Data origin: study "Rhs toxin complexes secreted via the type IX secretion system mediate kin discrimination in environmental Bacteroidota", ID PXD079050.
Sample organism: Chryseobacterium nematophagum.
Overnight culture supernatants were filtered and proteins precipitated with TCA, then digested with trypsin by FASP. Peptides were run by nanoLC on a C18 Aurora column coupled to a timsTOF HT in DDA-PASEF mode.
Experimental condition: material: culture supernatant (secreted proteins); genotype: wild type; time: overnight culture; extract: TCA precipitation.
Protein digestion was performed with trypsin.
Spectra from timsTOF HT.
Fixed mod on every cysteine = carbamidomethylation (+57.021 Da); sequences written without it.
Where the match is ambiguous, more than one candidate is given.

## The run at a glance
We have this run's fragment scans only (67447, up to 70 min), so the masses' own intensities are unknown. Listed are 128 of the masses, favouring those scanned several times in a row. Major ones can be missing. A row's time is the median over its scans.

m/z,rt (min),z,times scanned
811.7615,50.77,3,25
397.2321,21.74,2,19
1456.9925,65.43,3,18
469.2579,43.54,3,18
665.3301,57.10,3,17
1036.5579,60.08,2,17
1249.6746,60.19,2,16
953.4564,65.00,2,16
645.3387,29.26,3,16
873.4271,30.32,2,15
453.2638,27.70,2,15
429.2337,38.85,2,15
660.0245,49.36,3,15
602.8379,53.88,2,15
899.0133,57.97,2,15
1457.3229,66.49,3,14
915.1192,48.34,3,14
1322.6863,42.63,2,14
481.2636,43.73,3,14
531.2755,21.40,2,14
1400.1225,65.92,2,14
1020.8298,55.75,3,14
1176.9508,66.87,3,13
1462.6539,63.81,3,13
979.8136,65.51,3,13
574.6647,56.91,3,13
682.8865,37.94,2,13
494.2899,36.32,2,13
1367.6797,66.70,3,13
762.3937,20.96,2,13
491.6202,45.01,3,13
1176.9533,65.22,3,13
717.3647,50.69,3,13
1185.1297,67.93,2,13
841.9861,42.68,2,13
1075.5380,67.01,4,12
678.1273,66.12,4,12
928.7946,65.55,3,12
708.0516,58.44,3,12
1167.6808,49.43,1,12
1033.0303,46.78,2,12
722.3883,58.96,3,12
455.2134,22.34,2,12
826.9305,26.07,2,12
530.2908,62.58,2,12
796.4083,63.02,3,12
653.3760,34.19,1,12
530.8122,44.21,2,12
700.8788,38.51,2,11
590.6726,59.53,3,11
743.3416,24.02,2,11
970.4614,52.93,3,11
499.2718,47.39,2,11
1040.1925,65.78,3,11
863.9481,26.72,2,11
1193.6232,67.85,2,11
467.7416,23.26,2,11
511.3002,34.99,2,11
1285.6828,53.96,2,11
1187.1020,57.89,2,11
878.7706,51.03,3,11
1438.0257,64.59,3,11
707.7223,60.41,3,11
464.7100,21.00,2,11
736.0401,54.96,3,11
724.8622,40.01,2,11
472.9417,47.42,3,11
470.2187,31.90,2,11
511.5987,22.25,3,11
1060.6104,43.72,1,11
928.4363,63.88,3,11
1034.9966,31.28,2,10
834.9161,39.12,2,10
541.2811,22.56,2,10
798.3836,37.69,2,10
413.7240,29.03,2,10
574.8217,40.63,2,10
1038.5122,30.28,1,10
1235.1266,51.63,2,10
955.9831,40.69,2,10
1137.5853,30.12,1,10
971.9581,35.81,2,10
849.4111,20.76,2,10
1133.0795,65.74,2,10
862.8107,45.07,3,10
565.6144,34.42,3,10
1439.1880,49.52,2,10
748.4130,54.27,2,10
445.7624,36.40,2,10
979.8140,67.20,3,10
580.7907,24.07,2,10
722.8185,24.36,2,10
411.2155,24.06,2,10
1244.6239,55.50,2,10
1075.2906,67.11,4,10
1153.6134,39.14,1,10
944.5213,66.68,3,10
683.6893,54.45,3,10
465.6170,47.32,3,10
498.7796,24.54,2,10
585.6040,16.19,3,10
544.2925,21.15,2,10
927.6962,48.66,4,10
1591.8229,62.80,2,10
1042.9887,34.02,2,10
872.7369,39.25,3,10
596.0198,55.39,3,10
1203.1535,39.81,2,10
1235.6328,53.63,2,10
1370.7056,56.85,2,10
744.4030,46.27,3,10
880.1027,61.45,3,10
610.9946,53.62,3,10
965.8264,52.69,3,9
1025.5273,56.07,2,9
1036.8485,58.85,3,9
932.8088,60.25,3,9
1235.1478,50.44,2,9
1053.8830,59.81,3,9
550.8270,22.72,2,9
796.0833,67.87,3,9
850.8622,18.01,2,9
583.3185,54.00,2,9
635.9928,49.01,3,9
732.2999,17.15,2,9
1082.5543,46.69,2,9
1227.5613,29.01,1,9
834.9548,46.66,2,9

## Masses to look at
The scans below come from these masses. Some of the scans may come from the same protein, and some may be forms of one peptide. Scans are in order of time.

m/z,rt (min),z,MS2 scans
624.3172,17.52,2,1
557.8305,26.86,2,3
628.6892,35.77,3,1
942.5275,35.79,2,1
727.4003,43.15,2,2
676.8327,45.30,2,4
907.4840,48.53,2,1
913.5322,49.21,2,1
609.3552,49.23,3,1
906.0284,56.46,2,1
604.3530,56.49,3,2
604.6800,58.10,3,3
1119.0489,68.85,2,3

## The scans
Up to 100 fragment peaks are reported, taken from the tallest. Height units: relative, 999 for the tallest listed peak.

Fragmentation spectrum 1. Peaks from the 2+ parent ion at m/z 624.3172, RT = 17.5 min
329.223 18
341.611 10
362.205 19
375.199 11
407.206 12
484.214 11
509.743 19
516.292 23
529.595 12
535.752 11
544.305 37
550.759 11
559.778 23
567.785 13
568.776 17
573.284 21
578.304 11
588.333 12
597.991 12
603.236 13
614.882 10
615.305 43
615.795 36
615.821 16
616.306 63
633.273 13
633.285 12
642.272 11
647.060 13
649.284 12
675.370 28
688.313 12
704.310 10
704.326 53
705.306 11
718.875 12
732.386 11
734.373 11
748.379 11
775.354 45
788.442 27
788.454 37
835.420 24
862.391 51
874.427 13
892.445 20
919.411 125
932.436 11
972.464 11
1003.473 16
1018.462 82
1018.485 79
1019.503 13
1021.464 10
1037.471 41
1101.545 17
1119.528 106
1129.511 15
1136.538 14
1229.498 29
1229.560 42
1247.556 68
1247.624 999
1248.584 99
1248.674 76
Call: KTVGSAAEEEAR
Reliability: 0.99
Source protein: T9SS C-terminal target domain-containing protein (D1632_15385, A0A3M7L8L5)
Peaks accounted for: 329.22 -> b3+, 375.20 -> y3+, 509.74 -> y10++, 544.31 -> b6+, 615.31 -> parent-H2O++, 615.80 -> parent-NH3++, 633.29 -> y5+, 704.33 -> y6+, 775.35 -> y7+, 862.39 -> y8+, 919.41 -> y9+, 1018.49 -> y10+, 1119.53 -> y11+, 1247.62 -> parent+

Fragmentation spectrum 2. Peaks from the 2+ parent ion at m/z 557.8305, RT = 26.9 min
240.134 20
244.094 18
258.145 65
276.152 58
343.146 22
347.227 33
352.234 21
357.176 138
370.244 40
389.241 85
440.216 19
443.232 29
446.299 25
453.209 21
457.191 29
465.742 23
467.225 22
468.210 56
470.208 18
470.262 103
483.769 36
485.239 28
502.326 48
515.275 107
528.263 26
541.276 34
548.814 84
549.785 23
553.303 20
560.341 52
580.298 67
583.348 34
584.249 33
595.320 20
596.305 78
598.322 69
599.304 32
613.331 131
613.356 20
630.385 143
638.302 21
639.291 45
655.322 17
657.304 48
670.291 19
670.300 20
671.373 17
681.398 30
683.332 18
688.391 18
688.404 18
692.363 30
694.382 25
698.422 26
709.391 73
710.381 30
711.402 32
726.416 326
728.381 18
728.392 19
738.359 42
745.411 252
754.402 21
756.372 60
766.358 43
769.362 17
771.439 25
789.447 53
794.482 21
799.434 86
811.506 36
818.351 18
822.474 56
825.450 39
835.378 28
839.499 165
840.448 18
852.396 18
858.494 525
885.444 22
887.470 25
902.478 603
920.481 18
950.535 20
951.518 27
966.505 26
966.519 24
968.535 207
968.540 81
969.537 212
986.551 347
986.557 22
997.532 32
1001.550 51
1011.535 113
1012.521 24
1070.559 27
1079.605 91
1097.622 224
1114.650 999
Call: KQIDQLIEK
Reliability: 0.70
Not ruled out: KQLDQLIEK, 0.30
Source protein: T9SS C-terminal target domain-containing protein (D1632_15385, A0A3M7L8L5)
Fragments explained for the first candidate: 240.13 -> b2-NH3+, 258.15 -> y2-H2O+, 276.15 -> y2+, 352.23 -> b3-H2O+, 357.18 -> internal QID, 370.24 -> b3+, 389.24 -> y3+, 470.26 -> internal IDQL, 485.24 -> internal QIDQ, 502.33 -> y4+, 548.81 -> parent-H2O++, 595.32 -> b5-H2O+, 596.31 -> b5-NH3+, 613.33 -> b5+, 613.36 -> y5-NH3+, 630.39 -> y5+, 698.42 -> a6+, 709.39 -> b6-NH3+, 726.42 -> b6+, 728.38 -> y6-NH3+, 745.41 -> y6+, 811.51 -> a7+, 822.47 -> b7-NH3+, 839.50 -> b7+, 858.49 -> y7+, 950.54 -> b8-H2O+, 951.52 -> b8-NH3+, 968.54 -> b8+, 969.54 -> y8-NH3+, 986.55 -> y8+, 1114.65 -> parent+

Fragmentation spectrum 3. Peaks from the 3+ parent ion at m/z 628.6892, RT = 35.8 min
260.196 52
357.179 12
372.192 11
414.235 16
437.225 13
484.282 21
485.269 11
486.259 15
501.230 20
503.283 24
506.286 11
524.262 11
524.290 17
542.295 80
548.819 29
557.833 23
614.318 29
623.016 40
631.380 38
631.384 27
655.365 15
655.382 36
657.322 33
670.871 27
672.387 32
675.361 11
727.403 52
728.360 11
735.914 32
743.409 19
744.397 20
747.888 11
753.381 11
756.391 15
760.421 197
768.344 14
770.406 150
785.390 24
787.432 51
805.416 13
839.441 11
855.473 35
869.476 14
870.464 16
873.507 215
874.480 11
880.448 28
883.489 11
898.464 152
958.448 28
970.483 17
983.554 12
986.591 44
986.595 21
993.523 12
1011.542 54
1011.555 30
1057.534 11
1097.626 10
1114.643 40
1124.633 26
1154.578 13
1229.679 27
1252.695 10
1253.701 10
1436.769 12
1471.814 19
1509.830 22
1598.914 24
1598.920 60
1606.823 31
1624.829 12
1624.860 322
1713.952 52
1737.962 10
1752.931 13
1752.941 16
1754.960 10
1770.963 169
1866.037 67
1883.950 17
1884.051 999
Call: LGDKQIDQLIEKQDIK
Reliability: 0.70
Not ruled out: LGDKQLDQLIEKQDIK, 0.30
Source protein: T9SS C-terminal target domain-containing protein (D1632_15385, A0A3M7L8L5)
Fragments explained for the first candidate: 260.20 -> y2+, 357.18 -> internal QID, 414.24 -> b4+, 485.27 -> y4-H2O+, 486.26 -> y4-NH3+, 501.23 -> internal EKQD, 503.28 -> y4+, 524.29 -> b5-H2O+, 542.30 -> b5+, 548.82 -> y9-H2O++, 557.83 -> y9++, 623.02 -> parent-NH3+++, 631.38 -> y5+, 655.38 -> b6+, 727.40 -> y12-NH3++, 735.91 -> y12++, 753.38 -> b7-NH3+, 760.42 -> y6+, 770.41 -> b7+, 869.48 -> b15++, 873.51 -> y7+, 880.45 -> b8-H2O+, 898.46 -> b8+, 983.55 -> a9+, 986.59 -> y8+, 1011.54 -> b9+, 1097.63 -> y9-NH3+, 1114.64 -> y9+, 1124.63 -> b10+, 1229.68 -> y10+, 1509.83 -> b13+, 1598.91 -> y13+, 1624.86 -> b14+, 1713.95 -> y14+, 1752.94 -> y15-H2O+, 1770.96 -> y15+, 1884.05 -> parent+

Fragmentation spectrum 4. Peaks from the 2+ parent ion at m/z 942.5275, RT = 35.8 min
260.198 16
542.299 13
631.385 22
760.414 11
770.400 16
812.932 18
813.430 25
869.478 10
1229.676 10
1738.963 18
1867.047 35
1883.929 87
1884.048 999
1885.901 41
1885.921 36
Call: LGDKQIDQLIEKQDIK
Reliability: 0.65
Not ruled out: LGDKQLDQLIEKQDIK, 0.25
Source protein: T9SS C-terminal target domain-containing protein (D1632_15385, A0A3M7L8L5)
Fragments explained for the first candidate: 260.20 -> y2+, 542.30 -> b5+, 631.39 -> y5+, 760.41 -> y6+, 770.40 -> b7+, 812.93 -> b14++, 813.43 -> b14++ isotope, 869.48 -> b15++, 1229.68 -> y10+, 1884.05 -> parent+

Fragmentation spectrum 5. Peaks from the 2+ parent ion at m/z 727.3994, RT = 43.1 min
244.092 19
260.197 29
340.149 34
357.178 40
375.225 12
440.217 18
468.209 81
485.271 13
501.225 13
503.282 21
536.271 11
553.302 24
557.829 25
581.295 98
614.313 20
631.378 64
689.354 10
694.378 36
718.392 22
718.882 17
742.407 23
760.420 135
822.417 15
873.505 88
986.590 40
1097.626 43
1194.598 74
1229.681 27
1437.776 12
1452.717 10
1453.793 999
Call: [Gln->pyro-Glu]-QIDQLIEKQDIK
Reliability: 0.70
Not ruled out: [Gln->pyro-Glu]-QLDQLIEKQDIK, 0.30
Source protein: T9SS C-terminal target domain-containing protein (D1632_15385, A0A3M7L8L5)
Fragments explained for the first candidate: 244.09 -> internal DQ, 260.20 -> y2+, 340.15 -> b3+, 357.18 -> internal IDQ, 375.23 -> y3+, 440.22 -> a4+, 468.21 -> b4+, 485.27 -> y4-H2O+, 503.28 -> y4+, 553.30 -> a5+, 557.83 -> y9++, 581.30 -> b5+, 631.38 -> y5+, 694.38 -> b6+, 718.39 -> parent-H2O++, 718.88 -> parent-NH3++, 742.41 -> y6-H2O+, 760.42 -> y6+, 873.51 -> y7+, 986.59 -> y8+, 1097.63 -> y9-NH3+, 1194.60 -> b10+, 1229.68 -> y10+, 1453.79 -> parent+

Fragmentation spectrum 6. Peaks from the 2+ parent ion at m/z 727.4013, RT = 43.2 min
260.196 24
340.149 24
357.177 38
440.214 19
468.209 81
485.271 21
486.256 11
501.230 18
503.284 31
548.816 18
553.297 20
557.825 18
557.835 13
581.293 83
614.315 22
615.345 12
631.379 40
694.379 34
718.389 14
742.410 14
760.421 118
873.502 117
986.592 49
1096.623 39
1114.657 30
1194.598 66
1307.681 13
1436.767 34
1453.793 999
Call: [Gln->pyro-Glu]-QIDQLIEKQDIK
Reliability: 0.70
Not ruled out: [Gln->pyro-Glu]-QLDQLIEKQDIK, 0.30
Source protein: T9SS C-terminal target domain-containing protein (D1632_15385, A0A3M7L8L5)
Fragments explained for the first candidate: 260.20 -> y2+, 340.15 -> b3+, 357.18 -> internal IDQ, 440.21 -> a4+, 468.21 -> b4+, 485.27 -> y4-H2O+, 486.26 -> y4-NH3+, 501.23 -> internal EKQD, 503.28 -> y4+, 548.82 -> y9-H2O++, 553.30 -> a5+, 557.83 -> y9++, 581.29 -> b5+, 615.35 -> y10++, 631.38 -> y5+, 694.38 -> b6+, 718.39 -> parent-H2O++, 742.41 -> y6-H2O+, 760.42 -> y6+, 873.50 -> y7+, 986.59 -> y8+, 1096.62 -> y9-H2O+, 1114.66 -> y9+, 1194.60 -> b10+, 1307.68 -> b11+, 1453.79 -> parent+

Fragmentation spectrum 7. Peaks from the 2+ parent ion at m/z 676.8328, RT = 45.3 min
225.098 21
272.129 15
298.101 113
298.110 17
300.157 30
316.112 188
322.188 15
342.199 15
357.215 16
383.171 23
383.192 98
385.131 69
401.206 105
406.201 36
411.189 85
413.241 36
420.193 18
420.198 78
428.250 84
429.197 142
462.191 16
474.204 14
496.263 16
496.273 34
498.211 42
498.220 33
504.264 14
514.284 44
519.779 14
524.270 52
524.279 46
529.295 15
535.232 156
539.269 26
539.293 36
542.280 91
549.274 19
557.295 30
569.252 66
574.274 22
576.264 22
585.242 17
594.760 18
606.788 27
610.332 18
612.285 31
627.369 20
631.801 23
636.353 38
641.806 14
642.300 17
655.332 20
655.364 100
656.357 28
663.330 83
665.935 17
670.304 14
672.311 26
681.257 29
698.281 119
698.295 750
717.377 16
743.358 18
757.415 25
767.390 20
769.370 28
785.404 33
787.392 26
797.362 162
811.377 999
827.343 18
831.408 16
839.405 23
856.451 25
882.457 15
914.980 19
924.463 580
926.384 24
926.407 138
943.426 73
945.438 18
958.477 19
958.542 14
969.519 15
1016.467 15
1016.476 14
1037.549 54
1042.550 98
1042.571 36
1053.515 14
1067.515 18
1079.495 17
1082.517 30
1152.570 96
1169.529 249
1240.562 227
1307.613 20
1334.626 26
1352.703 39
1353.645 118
Call: EADIILYDMGGR
Reliability: 0.99
Source protein: T9SS C-terminal target domain-containing protein (D1632_15385, A0A3M7L8L5)
Peaks accounted for: 298.10 -> b3-H2O+, 300.16 -> internal ADI, 316.11 -> b3+, 342.20 -> internal DII, 411.19 -> b4-H2O+, 413.24 -> internal ADII, 420.20 -> y4+, 429.20 -> b4+, 514.28 -> a5+, 524.27 -> b5-H2O+, 535.23 -> y5+, 542.28 -> b5+, 627.37 -> a6+, 655.36 -> b6+, 681.26 -> y6-NH3+, 698.30 -> y6+, 811.38 -> y7+, 924.46 -> y8+, 1037.55 -> y9+, 1152.57 -> y10+

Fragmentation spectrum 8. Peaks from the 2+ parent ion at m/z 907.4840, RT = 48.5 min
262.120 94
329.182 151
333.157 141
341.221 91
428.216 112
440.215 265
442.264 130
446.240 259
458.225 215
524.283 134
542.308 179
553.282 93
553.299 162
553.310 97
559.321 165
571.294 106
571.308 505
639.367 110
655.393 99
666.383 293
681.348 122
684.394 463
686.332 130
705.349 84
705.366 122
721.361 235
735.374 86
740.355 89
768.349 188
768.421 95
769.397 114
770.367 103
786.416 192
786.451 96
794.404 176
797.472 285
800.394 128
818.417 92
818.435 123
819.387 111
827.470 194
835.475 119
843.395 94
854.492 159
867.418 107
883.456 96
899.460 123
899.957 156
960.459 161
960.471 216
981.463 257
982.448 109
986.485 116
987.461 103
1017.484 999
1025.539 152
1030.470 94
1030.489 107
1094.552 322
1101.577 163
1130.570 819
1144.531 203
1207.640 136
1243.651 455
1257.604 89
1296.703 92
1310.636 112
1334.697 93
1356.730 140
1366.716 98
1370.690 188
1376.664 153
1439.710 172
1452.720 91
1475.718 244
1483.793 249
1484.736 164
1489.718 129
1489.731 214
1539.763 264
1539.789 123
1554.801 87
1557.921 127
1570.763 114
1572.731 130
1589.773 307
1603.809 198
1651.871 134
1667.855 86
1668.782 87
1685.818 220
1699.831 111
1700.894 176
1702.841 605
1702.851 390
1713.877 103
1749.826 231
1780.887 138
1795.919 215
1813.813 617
Call: ELSQLILGGNGIDEVEK
Reliability: 0.99
Source protein: T9SS C-terminal target domain-containing protein (D1632_15385, A0A3M7L8L5)
Peaks accounted for: 329.18 -> internal LSQ, 341.22 -> internal ILGG, 440.22 -> b4-H2O+, 442.26 -> internal LSQL, 458.23 -> b4+, 553.30 -> b5-H2O+, 571.31 -> b5+, 666.38 -> b6-H2O+, 684.39 -> b6+, 786.42 -> y15++, 797.47 -> b7+, 854.49 -> b8+, 960.46 -> y9+, 1017.48 -> y10+, 1130.57 -> y11+, 1243.65 -> y12+, 1356.73 -> y13+, 1439.71 -> b14+, 1554.80 -> y15-NH3+, 1667.86 -> b16+

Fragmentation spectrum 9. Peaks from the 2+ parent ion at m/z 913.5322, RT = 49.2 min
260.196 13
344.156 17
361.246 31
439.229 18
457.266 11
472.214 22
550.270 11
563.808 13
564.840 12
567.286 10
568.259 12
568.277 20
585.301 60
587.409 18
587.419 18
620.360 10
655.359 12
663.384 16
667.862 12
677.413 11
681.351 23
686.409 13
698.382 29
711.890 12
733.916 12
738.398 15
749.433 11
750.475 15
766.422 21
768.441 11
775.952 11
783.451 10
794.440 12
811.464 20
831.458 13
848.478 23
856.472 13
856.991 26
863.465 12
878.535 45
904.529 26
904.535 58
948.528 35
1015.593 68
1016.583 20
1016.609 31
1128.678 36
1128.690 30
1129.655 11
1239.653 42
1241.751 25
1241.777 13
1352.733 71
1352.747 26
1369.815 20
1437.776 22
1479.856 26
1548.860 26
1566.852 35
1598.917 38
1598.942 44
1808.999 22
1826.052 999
Call: INTQQLIHGAYLITIK
Reliability: 0.99
Source protein: a variant or close relative of T9SS C-terminal target domain-containing protein (D1632_15385, A0A3M7L8L5)
Peaks accounted for: 260.20 -> y2+, 344.16 -> internal NTQ, 361.25 -> y3+, 439.23 -> b4-H2O+, 472.21 -> internal NTQQ, 564.84 -> y10++, 567.29 -> b5-H2O+, 568.28 -> b5-NH3+, 585.30 -> b5+, 587.41 -> y5+, 667.86 -> b12-H2O++, 681.35 -> b6-NH3+, 698.38 -> b6+, 749.43 -> y13++, 750.48 -> y6+, 794.44 -> b7-NH3+, 811.46 -> b7+, 831.46 -> b15-H2O++, 848.48 -> y15-NH3++, 856.99 -> y15++, 878.54 -> y8+, 904.53 -> parent-H2O++, 948.53 -> b8+, 1015.59 -> y9+, 1128.68 -> y10+, 1239.65 -> b11+, 1241.75 -> y11+, 1352.73 -> b12+, 1369.82 -> y12+, 1479.86 -> y13-H2O+, 1548.86 -> b14-H2O+, 1566.85 -> b14+, 1598.92 -> y14+, 1826.05 -> parent+

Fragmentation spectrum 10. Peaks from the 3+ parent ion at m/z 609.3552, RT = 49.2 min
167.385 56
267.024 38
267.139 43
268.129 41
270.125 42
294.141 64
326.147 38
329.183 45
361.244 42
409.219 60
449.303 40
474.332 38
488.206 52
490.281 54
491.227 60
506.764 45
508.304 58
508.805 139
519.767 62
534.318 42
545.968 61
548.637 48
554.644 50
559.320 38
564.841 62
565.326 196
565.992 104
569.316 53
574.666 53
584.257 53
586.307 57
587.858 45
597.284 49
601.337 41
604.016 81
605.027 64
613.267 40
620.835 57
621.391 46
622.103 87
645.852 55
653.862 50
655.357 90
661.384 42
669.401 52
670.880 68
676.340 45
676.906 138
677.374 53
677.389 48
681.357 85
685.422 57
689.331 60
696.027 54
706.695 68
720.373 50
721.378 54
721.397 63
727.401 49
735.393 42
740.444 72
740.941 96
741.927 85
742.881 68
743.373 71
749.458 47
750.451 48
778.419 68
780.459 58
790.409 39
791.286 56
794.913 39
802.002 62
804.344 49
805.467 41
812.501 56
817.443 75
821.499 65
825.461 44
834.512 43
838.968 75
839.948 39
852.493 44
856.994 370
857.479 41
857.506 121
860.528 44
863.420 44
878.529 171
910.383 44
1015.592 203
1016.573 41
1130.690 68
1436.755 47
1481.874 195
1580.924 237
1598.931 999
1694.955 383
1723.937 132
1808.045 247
The same neutral mass as scan 9, in a different charge state and at about the same time. Shared peaks include scan 9's y3+, y8+, y9+, y10++, y14+ and y15++.
Call: INTQQLIHGAYLITIK
Reliability: 0.99
Source protein: a variant or close relative of T9SS C-terminal target domain-containing protein (D1632_15385, A0A3M7L8L5)
Peaks accounted for: 329.18 -> b3+, 361.24 -> y3+, 474.33 -> y4+, 508.30 -> y9++, 564.84 -> y10++, 621.39 -> y11++, 676.91 -> y12-NH3++, 681.36 -> b6-NH3+, 685.42 -> y12++, 740.44 -> y13-H2O++, 740.94 -> y13-NH3++, 749.46 -> y13++, 821.50 -> y7+, 856.99 -> y15++, 860.53 -> y8-H2O+, 878.53 -> y8+, 1015.59 -> y9+, 1580.92 -> y14-H2O+, 1598.93 -> y14+, 1694.96 -> y15-H2O+

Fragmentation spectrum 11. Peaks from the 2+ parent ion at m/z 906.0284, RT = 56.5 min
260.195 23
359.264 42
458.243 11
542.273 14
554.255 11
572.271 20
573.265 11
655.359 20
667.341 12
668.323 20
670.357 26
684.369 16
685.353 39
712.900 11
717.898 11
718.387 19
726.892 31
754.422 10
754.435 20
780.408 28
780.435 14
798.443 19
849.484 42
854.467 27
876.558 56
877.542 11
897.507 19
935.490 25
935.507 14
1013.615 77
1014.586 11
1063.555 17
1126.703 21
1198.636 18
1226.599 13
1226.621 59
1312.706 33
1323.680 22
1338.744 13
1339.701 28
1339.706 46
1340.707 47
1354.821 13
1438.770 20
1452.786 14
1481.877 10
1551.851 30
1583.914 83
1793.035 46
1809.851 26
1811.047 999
Call: INTQDLIHGAYLIVIK
Reliability: 0.99
Source protein: a variant or close relative of T9SS C-terminal target domain-containing protein (D1632_15385, A0A3M7L8L5)
Peaks accounted for: 260.20 -> y2+, 359.26 -> y3+, 554.26 -> b5-H2O+, 572.27 -> b5+, 667.34 -> b6-H2O+, 668.32 -> b6-NH3+, 670.36 -> b12++, 685.35 -> b6+, 717.90 -> b13-H2O++, 718.39 -> b13-NH3++, 726.89 -> b13++, 780.44 -> b7-H2O+, 798.44 -> b7+, 849.48 -> y15++, 876.56 -> y8+, 897.51 -> parent-NH3++, 935.49 -> b8+, 1013.62 -> y9+, 1063.56 -> b10+, 1126.70 -> y10+, 1226.62 -> b11+, 1339.70 -> b12+, 1354.82 -> y12+, 1452.79 -> b13+, 1551.85 -> b14+, 1583.91 -> y14+, 1811.05 -> parent+

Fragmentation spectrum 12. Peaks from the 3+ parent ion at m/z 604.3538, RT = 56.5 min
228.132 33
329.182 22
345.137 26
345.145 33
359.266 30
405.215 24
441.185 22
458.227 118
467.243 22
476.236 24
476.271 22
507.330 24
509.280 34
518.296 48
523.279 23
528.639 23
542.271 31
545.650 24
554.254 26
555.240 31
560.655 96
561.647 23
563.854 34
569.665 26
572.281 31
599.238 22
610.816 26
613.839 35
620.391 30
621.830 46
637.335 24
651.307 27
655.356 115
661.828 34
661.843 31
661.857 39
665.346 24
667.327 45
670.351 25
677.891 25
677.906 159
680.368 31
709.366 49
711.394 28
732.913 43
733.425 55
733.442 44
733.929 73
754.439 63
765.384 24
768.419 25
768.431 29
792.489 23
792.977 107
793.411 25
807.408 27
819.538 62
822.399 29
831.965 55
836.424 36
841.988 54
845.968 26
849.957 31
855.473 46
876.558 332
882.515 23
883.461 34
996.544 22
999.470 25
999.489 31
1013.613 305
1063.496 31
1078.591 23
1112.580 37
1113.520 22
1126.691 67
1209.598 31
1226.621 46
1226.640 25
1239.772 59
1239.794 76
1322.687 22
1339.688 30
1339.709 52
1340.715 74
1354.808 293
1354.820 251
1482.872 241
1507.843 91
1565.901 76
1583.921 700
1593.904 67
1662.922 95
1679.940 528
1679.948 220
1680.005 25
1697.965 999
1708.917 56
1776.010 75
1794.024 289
Same neutral mass as scan 11, in a different charge state and at about the same time. The peaks in common include that scan's b12+, b12++, y3+, y8+, y9+, y10+, y12+ and y14+.
Call: INTQDLIHGAYLIVIK
Reliability: 0.99
Source protein: a variant or close relative of T9SS C-terminal target domain-containing protein (D1632_15385, A0A3M7L8L5)
Peaks accounted for: 228.13 -> b2+, 329.18 -> b3+, 359.27 -> y3+, 405.22 -> internal GAYL, 458.23 -> internal TQDL, 523.28 -> b10-H2O++, 554.25 -> b5-H2O+, 555.24 -> b5-NH3+, 563.85 -> y10++, 620.39 -> y11++, 661.84 -> b12-NH3++, 670.35 -> b12++, 677.91 -> y12++, 733.43 -> y13-NH3++, 733.93 -> y13-NH3++ isotope, 819.54 -> y7+, 876.56 -> y8+, 1013.61 -> y9+, 1126.69 -> y10+, 1209.60 -> b11-NH3+, 1226.62 -> b11+, 1239.77 -> y11+, 1322.69 -> b12-NH3+, 1339.71 -> b12+, 1340.72 -> b12+ isotope, 1354.81 -> y12+, 1482.87 -> y13+, 1565.90 -> y14-H2O+, 1583.92 -> y14+, 1679.95 -> y15-H2O+, 1697.97 -> y15+

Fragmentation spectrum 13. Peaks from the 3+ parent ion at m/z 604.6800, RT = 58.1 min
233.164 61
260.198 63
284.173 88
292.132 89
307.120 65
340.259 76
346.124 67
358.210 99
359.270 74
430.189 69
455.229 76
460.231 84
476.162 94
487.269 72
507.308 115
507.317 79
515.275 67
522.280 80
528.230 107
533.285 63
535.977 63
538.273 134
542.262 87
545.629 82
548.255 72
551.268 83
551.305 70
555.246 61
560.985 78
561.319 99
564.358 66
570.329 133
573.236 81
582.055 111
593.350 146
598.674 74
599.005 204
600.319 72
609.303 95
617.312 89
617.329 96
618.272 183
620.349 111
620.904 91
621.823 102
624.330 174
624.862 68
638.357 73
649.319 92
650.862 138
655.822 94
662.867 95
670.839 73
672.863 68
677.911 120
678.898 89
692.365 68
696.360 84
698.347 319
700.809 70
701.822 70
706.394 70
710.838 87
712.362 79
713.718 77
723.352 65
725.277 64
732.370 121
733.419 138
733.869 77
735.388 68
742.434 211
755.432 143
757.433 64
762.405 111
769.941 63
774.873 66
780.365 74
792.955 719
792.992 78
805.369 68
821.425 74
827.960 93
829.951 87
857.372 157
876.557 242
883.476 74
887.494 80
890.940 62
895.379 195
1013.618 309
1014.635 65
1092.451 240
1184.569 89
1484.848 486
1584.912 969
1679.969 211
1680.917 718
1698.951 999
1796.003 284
Relative to scan 11, this peptide measures about 0.98 Da heavier. The peaks in common include scan 11's y2+, y3+, y8+ and y9+. Shifted by that mass: scan 11's y14+ to 1584.91.
Call: INTQ[Deamidated]DLIHGAYLIVIK
Reliability: 0.98
Source protein: a variant or close relative of T9SS C-terminal target domain-containing protein (D1632_15385, A0A3M7L8L5)
Peaks accounted for: 260.20 -> y2+, 292.13 -> internal GAY, 346.12 -> internal TQ[Deamidated]D, 359.27 -> y3+, 460.23 -> b8-NH3++, 507.31 -> y9++, 555.25 -> b5-H2O+, 598.67 -> parent-H2O+++, 599.01 -> parent-NH3+++, 677.91 -> y12++, 733.42 -> y13-H2O++, 742.43 -> y13++, 792.96 -> y14++, 876.56 -> y8+, 1013.62 -> y9+, 1584.91 -> y14+, 1698.95 -> y15+

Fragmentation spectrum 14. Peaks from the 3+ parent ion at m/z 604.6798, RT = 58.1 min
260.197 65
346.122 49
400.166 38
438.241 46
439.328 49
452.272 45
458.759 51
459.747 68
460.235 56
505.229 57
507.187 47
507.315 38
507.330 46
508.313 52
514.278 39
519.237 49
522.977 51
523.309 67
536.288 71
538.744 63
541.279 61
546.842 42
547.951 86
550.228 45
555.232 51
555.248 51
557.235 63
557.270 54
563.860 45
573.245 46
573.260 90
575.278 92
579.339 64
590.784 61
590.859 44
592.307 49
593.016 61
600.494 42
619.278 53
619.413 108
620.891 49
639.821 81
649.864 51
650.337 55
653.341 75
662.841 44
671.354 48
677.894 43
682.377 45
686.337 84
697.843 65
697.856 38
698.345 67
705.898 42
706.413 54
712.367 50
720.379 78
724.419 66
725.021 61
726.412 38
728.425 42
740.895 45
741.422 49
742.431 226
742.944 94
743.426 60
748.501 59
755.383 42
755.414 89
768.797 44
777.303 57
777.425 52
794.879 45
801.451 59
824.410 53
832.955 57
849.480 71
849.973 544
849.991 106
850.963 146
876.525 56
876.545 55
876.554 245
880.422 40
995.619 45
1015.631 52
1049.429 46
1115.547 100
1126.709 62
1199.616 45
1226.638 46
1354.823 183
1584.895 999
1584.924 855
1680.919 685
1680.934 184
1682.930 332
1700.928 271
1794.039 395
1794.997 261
The same precursor as scan 13 and at about the same time. The peaks in common include that scan's y2+, y8+, y9++, y13++ and y14+.
Call: INTQ[Deamidated]DLIHGAYLIVIK
Reliability: 0.75
Not ruled out: IN[Deamidated]TQDLIHGAYLIVIK, 0.20
Source protein: a variant or close relative of T9SS C-terminal target domain-containing protein (D1632_15385, A0A3M7L8L5)
Fragments explained for the first candidate: 260.20 -> y2+, 439.33 -> internal LIVI, 460.24 -> b8-NH3++, 507.32 -> y9++, 555.25 -> b5-H2O+, 563.86 -> y10++, 573.25 -> b5+, 686.34 -> b6+, 742.43 -> y13++, 748.50 -> y6+, 849.97 -> y15++, 876.55 -> y8+, 1126.71 -> y10+, 1354.82 -> y12+, 1584.90 -> y14+, 1680.93 -> y15-H2O+

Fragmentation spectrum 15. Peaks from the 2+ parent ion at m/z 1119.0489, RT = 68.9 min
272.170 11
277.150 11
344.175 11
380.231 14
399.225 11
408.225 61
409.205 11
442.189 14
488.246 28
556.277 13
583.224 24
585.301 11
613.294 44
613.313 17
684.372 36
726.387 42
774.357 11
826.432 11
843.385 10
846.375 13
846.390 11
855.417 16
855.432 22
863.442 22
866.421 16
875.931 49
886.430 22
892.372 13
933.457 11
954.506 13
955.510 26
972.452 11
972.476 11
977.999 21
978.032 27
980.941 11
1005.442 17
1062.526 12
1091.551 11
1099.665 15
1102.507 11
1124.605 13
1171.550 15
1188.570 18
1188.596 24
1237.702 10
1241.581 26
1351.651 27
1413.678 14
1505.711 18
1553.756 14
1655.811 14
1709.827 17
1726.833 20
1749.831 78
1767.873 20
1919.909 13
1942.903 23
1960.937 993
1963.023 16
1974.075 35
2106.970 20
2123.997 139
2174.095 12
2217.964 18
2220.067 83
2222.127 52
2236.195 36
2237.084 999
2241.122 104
Call: IYPNPVSDYAYVEIGFDFK
Reliability: 0.99
Source protein: T9SS C-terminal target domain-containing protein (D1632_15385, A0A3M7L8L5)
Peaks accounted for: 277.15 -> b2+, 399.23 -> internal VEIG, 408.23 -> internal PNPV, 409.21 -> y3+, 488.25 -> b4+, 556.28 -> y4+, 585.30 -> b5+, 613.29 -> y5+, 684.37 -> b6+, 726.39 -> y6+, 855.43 -> y7+, 866.42 -> y15-H2O++, 886.43 -> b8+, 954.51 -> y8+, 972.45 -> y17-NH3++, 1102.51 -> b10-H2O+, 1171.55 -> y10-NH3+, 1188.60 -> y10+, 1351.65 -> y11+, 1749.83 -> y15+, 1942.90 -> y17-H2O+, 1960.94 -> y17+, 2106.97 -> y18-NH3+, 2124.00 -> y18+, 2237.08 -> parent+

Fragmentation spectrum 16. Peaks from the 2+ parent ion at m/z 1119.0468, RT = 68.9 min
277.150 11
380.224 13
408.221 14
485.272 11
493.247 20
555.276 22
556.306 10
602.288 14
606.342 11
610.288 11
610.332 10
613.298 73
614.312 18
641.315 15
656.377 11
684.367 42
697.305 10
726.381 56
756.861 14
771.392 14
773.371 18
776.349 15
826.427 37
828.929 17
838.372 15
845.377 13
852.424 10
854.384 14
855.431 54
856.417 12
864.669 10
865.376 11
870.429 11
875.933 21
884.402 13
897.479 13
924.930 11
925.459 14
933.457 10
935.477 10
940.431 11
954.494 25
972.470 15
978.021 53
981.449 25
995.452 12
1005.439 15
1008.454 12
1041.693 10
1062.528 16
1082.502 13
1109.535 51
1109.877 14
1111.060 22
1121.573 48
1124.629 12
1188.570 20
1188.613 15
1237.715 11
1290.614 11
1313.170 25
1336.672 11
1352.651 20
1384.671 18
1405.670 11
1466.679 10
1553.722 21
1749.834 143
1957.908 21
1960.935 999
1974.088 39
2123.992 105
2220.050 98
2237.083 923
The same precursor as scan 15 and at about the same time. Shared peaks include scan 15's b6+, y5+, y6+, y7+, y8+, y15+, y17+ and y18+.
Call: IYPNPVSDYAYVEIGFDFK
Reliability: 0.99
Source protein: T9SS C-terminal target domain-containing protein (D1632_15385, A0A3M7L8L5)
Peaks accounted for: 277.15 -> b2+, 408.22 -> internal PNPV, 613.30 -> y5+, 656.38 -> a6+, 684.37 -> b6+, 726.38 -> y6+, 771.39 -> b7+, 855.43 -> y7+, 954.49 -> y8+, 972.47 -> y17-NH3++, 1466.68 -> y12+, 1553.72 -> y13+, 1749.83 -> y15+, 1960.94 -> y17+, 2123.99 -> y18+, 2237.08 -> parent+

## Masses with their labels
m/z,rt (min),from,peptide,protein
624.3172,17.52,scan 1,KTVGSAAEEEAR,T9SS C-terminal target domain-containing protein (A0A3M7L8L5)
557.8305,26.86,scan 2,KQIDQLIEK (I or L uncertain),T9SS C-terminal target domain-containing protein (A0A3M7L8L5)
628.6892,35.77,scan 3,LGDKQIDQLIEKQDIK (I or L uncertain),T9SS C-terminal target domain-containing protein (A0A3M7L8L5)
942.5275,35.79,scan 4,LGDKQIDQLIEKQDIK (I or L uncertain),T9SS C-terminal target domain-containing protein (A0A3M7L8L5)
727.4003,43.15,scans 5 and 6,[Gln->pyro-Glu]-QIDQLIEKQDIK (I or L uncertain),T9SS C-terminal target domain-containing protein (A0A3M7L8L5)
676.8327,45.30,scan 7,EADIILYDMGGR,T9SS C-terminal target domain-containing protein (A0A3M7L8L5)
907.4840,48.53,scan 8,ELSQLILGGNGIDEVEK,T9SS C-terminal target domain-containing protein (A0A3M7L8L5)
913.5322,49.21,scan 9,INTQQLIHGAYLITIK,a variant or close relative of T9SS C-terminal target domain-containing protein (A0A3M7L8L5)
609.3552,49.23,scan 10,INTQQLIHGAYLITIK,a variant or close relative of T9SS C-terminal target domain-containing protein (A0A3M7L8L5)
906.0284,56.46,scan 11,INTQDLIHGAYLIVIK,a variant or close relative of T9SS C-terminal target domain-containing protein (A0A3M7L8L5)
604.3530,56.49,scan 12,INTQDLIHGAYLIVIK,a variant or close relative of T9SS C-terminal target domain-containing protein (A0A3M7L8L5)
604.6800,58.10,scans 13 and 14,INTQ[Deamidated]DLIHGAYLIVIK,a variant or close relative of T9SS C-terminal target domain-containing protein (A0A3M7L8L5)
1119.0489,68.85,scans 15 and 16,IYPNPVSDYAYVEIGFDFK,T9SS C-terminal target domain-containing protein (A0A3M7L8L5)

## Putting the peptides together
- Scans 1, 2, 3, 4, 5, 6, 7, 8, 9, 10, 11, 12, 13, 14, 15 and 16: 9 peptides of T9SS C-terminal target domain-containing protein (D1632_15385, A0A3M7L8L5) or of its close relatives.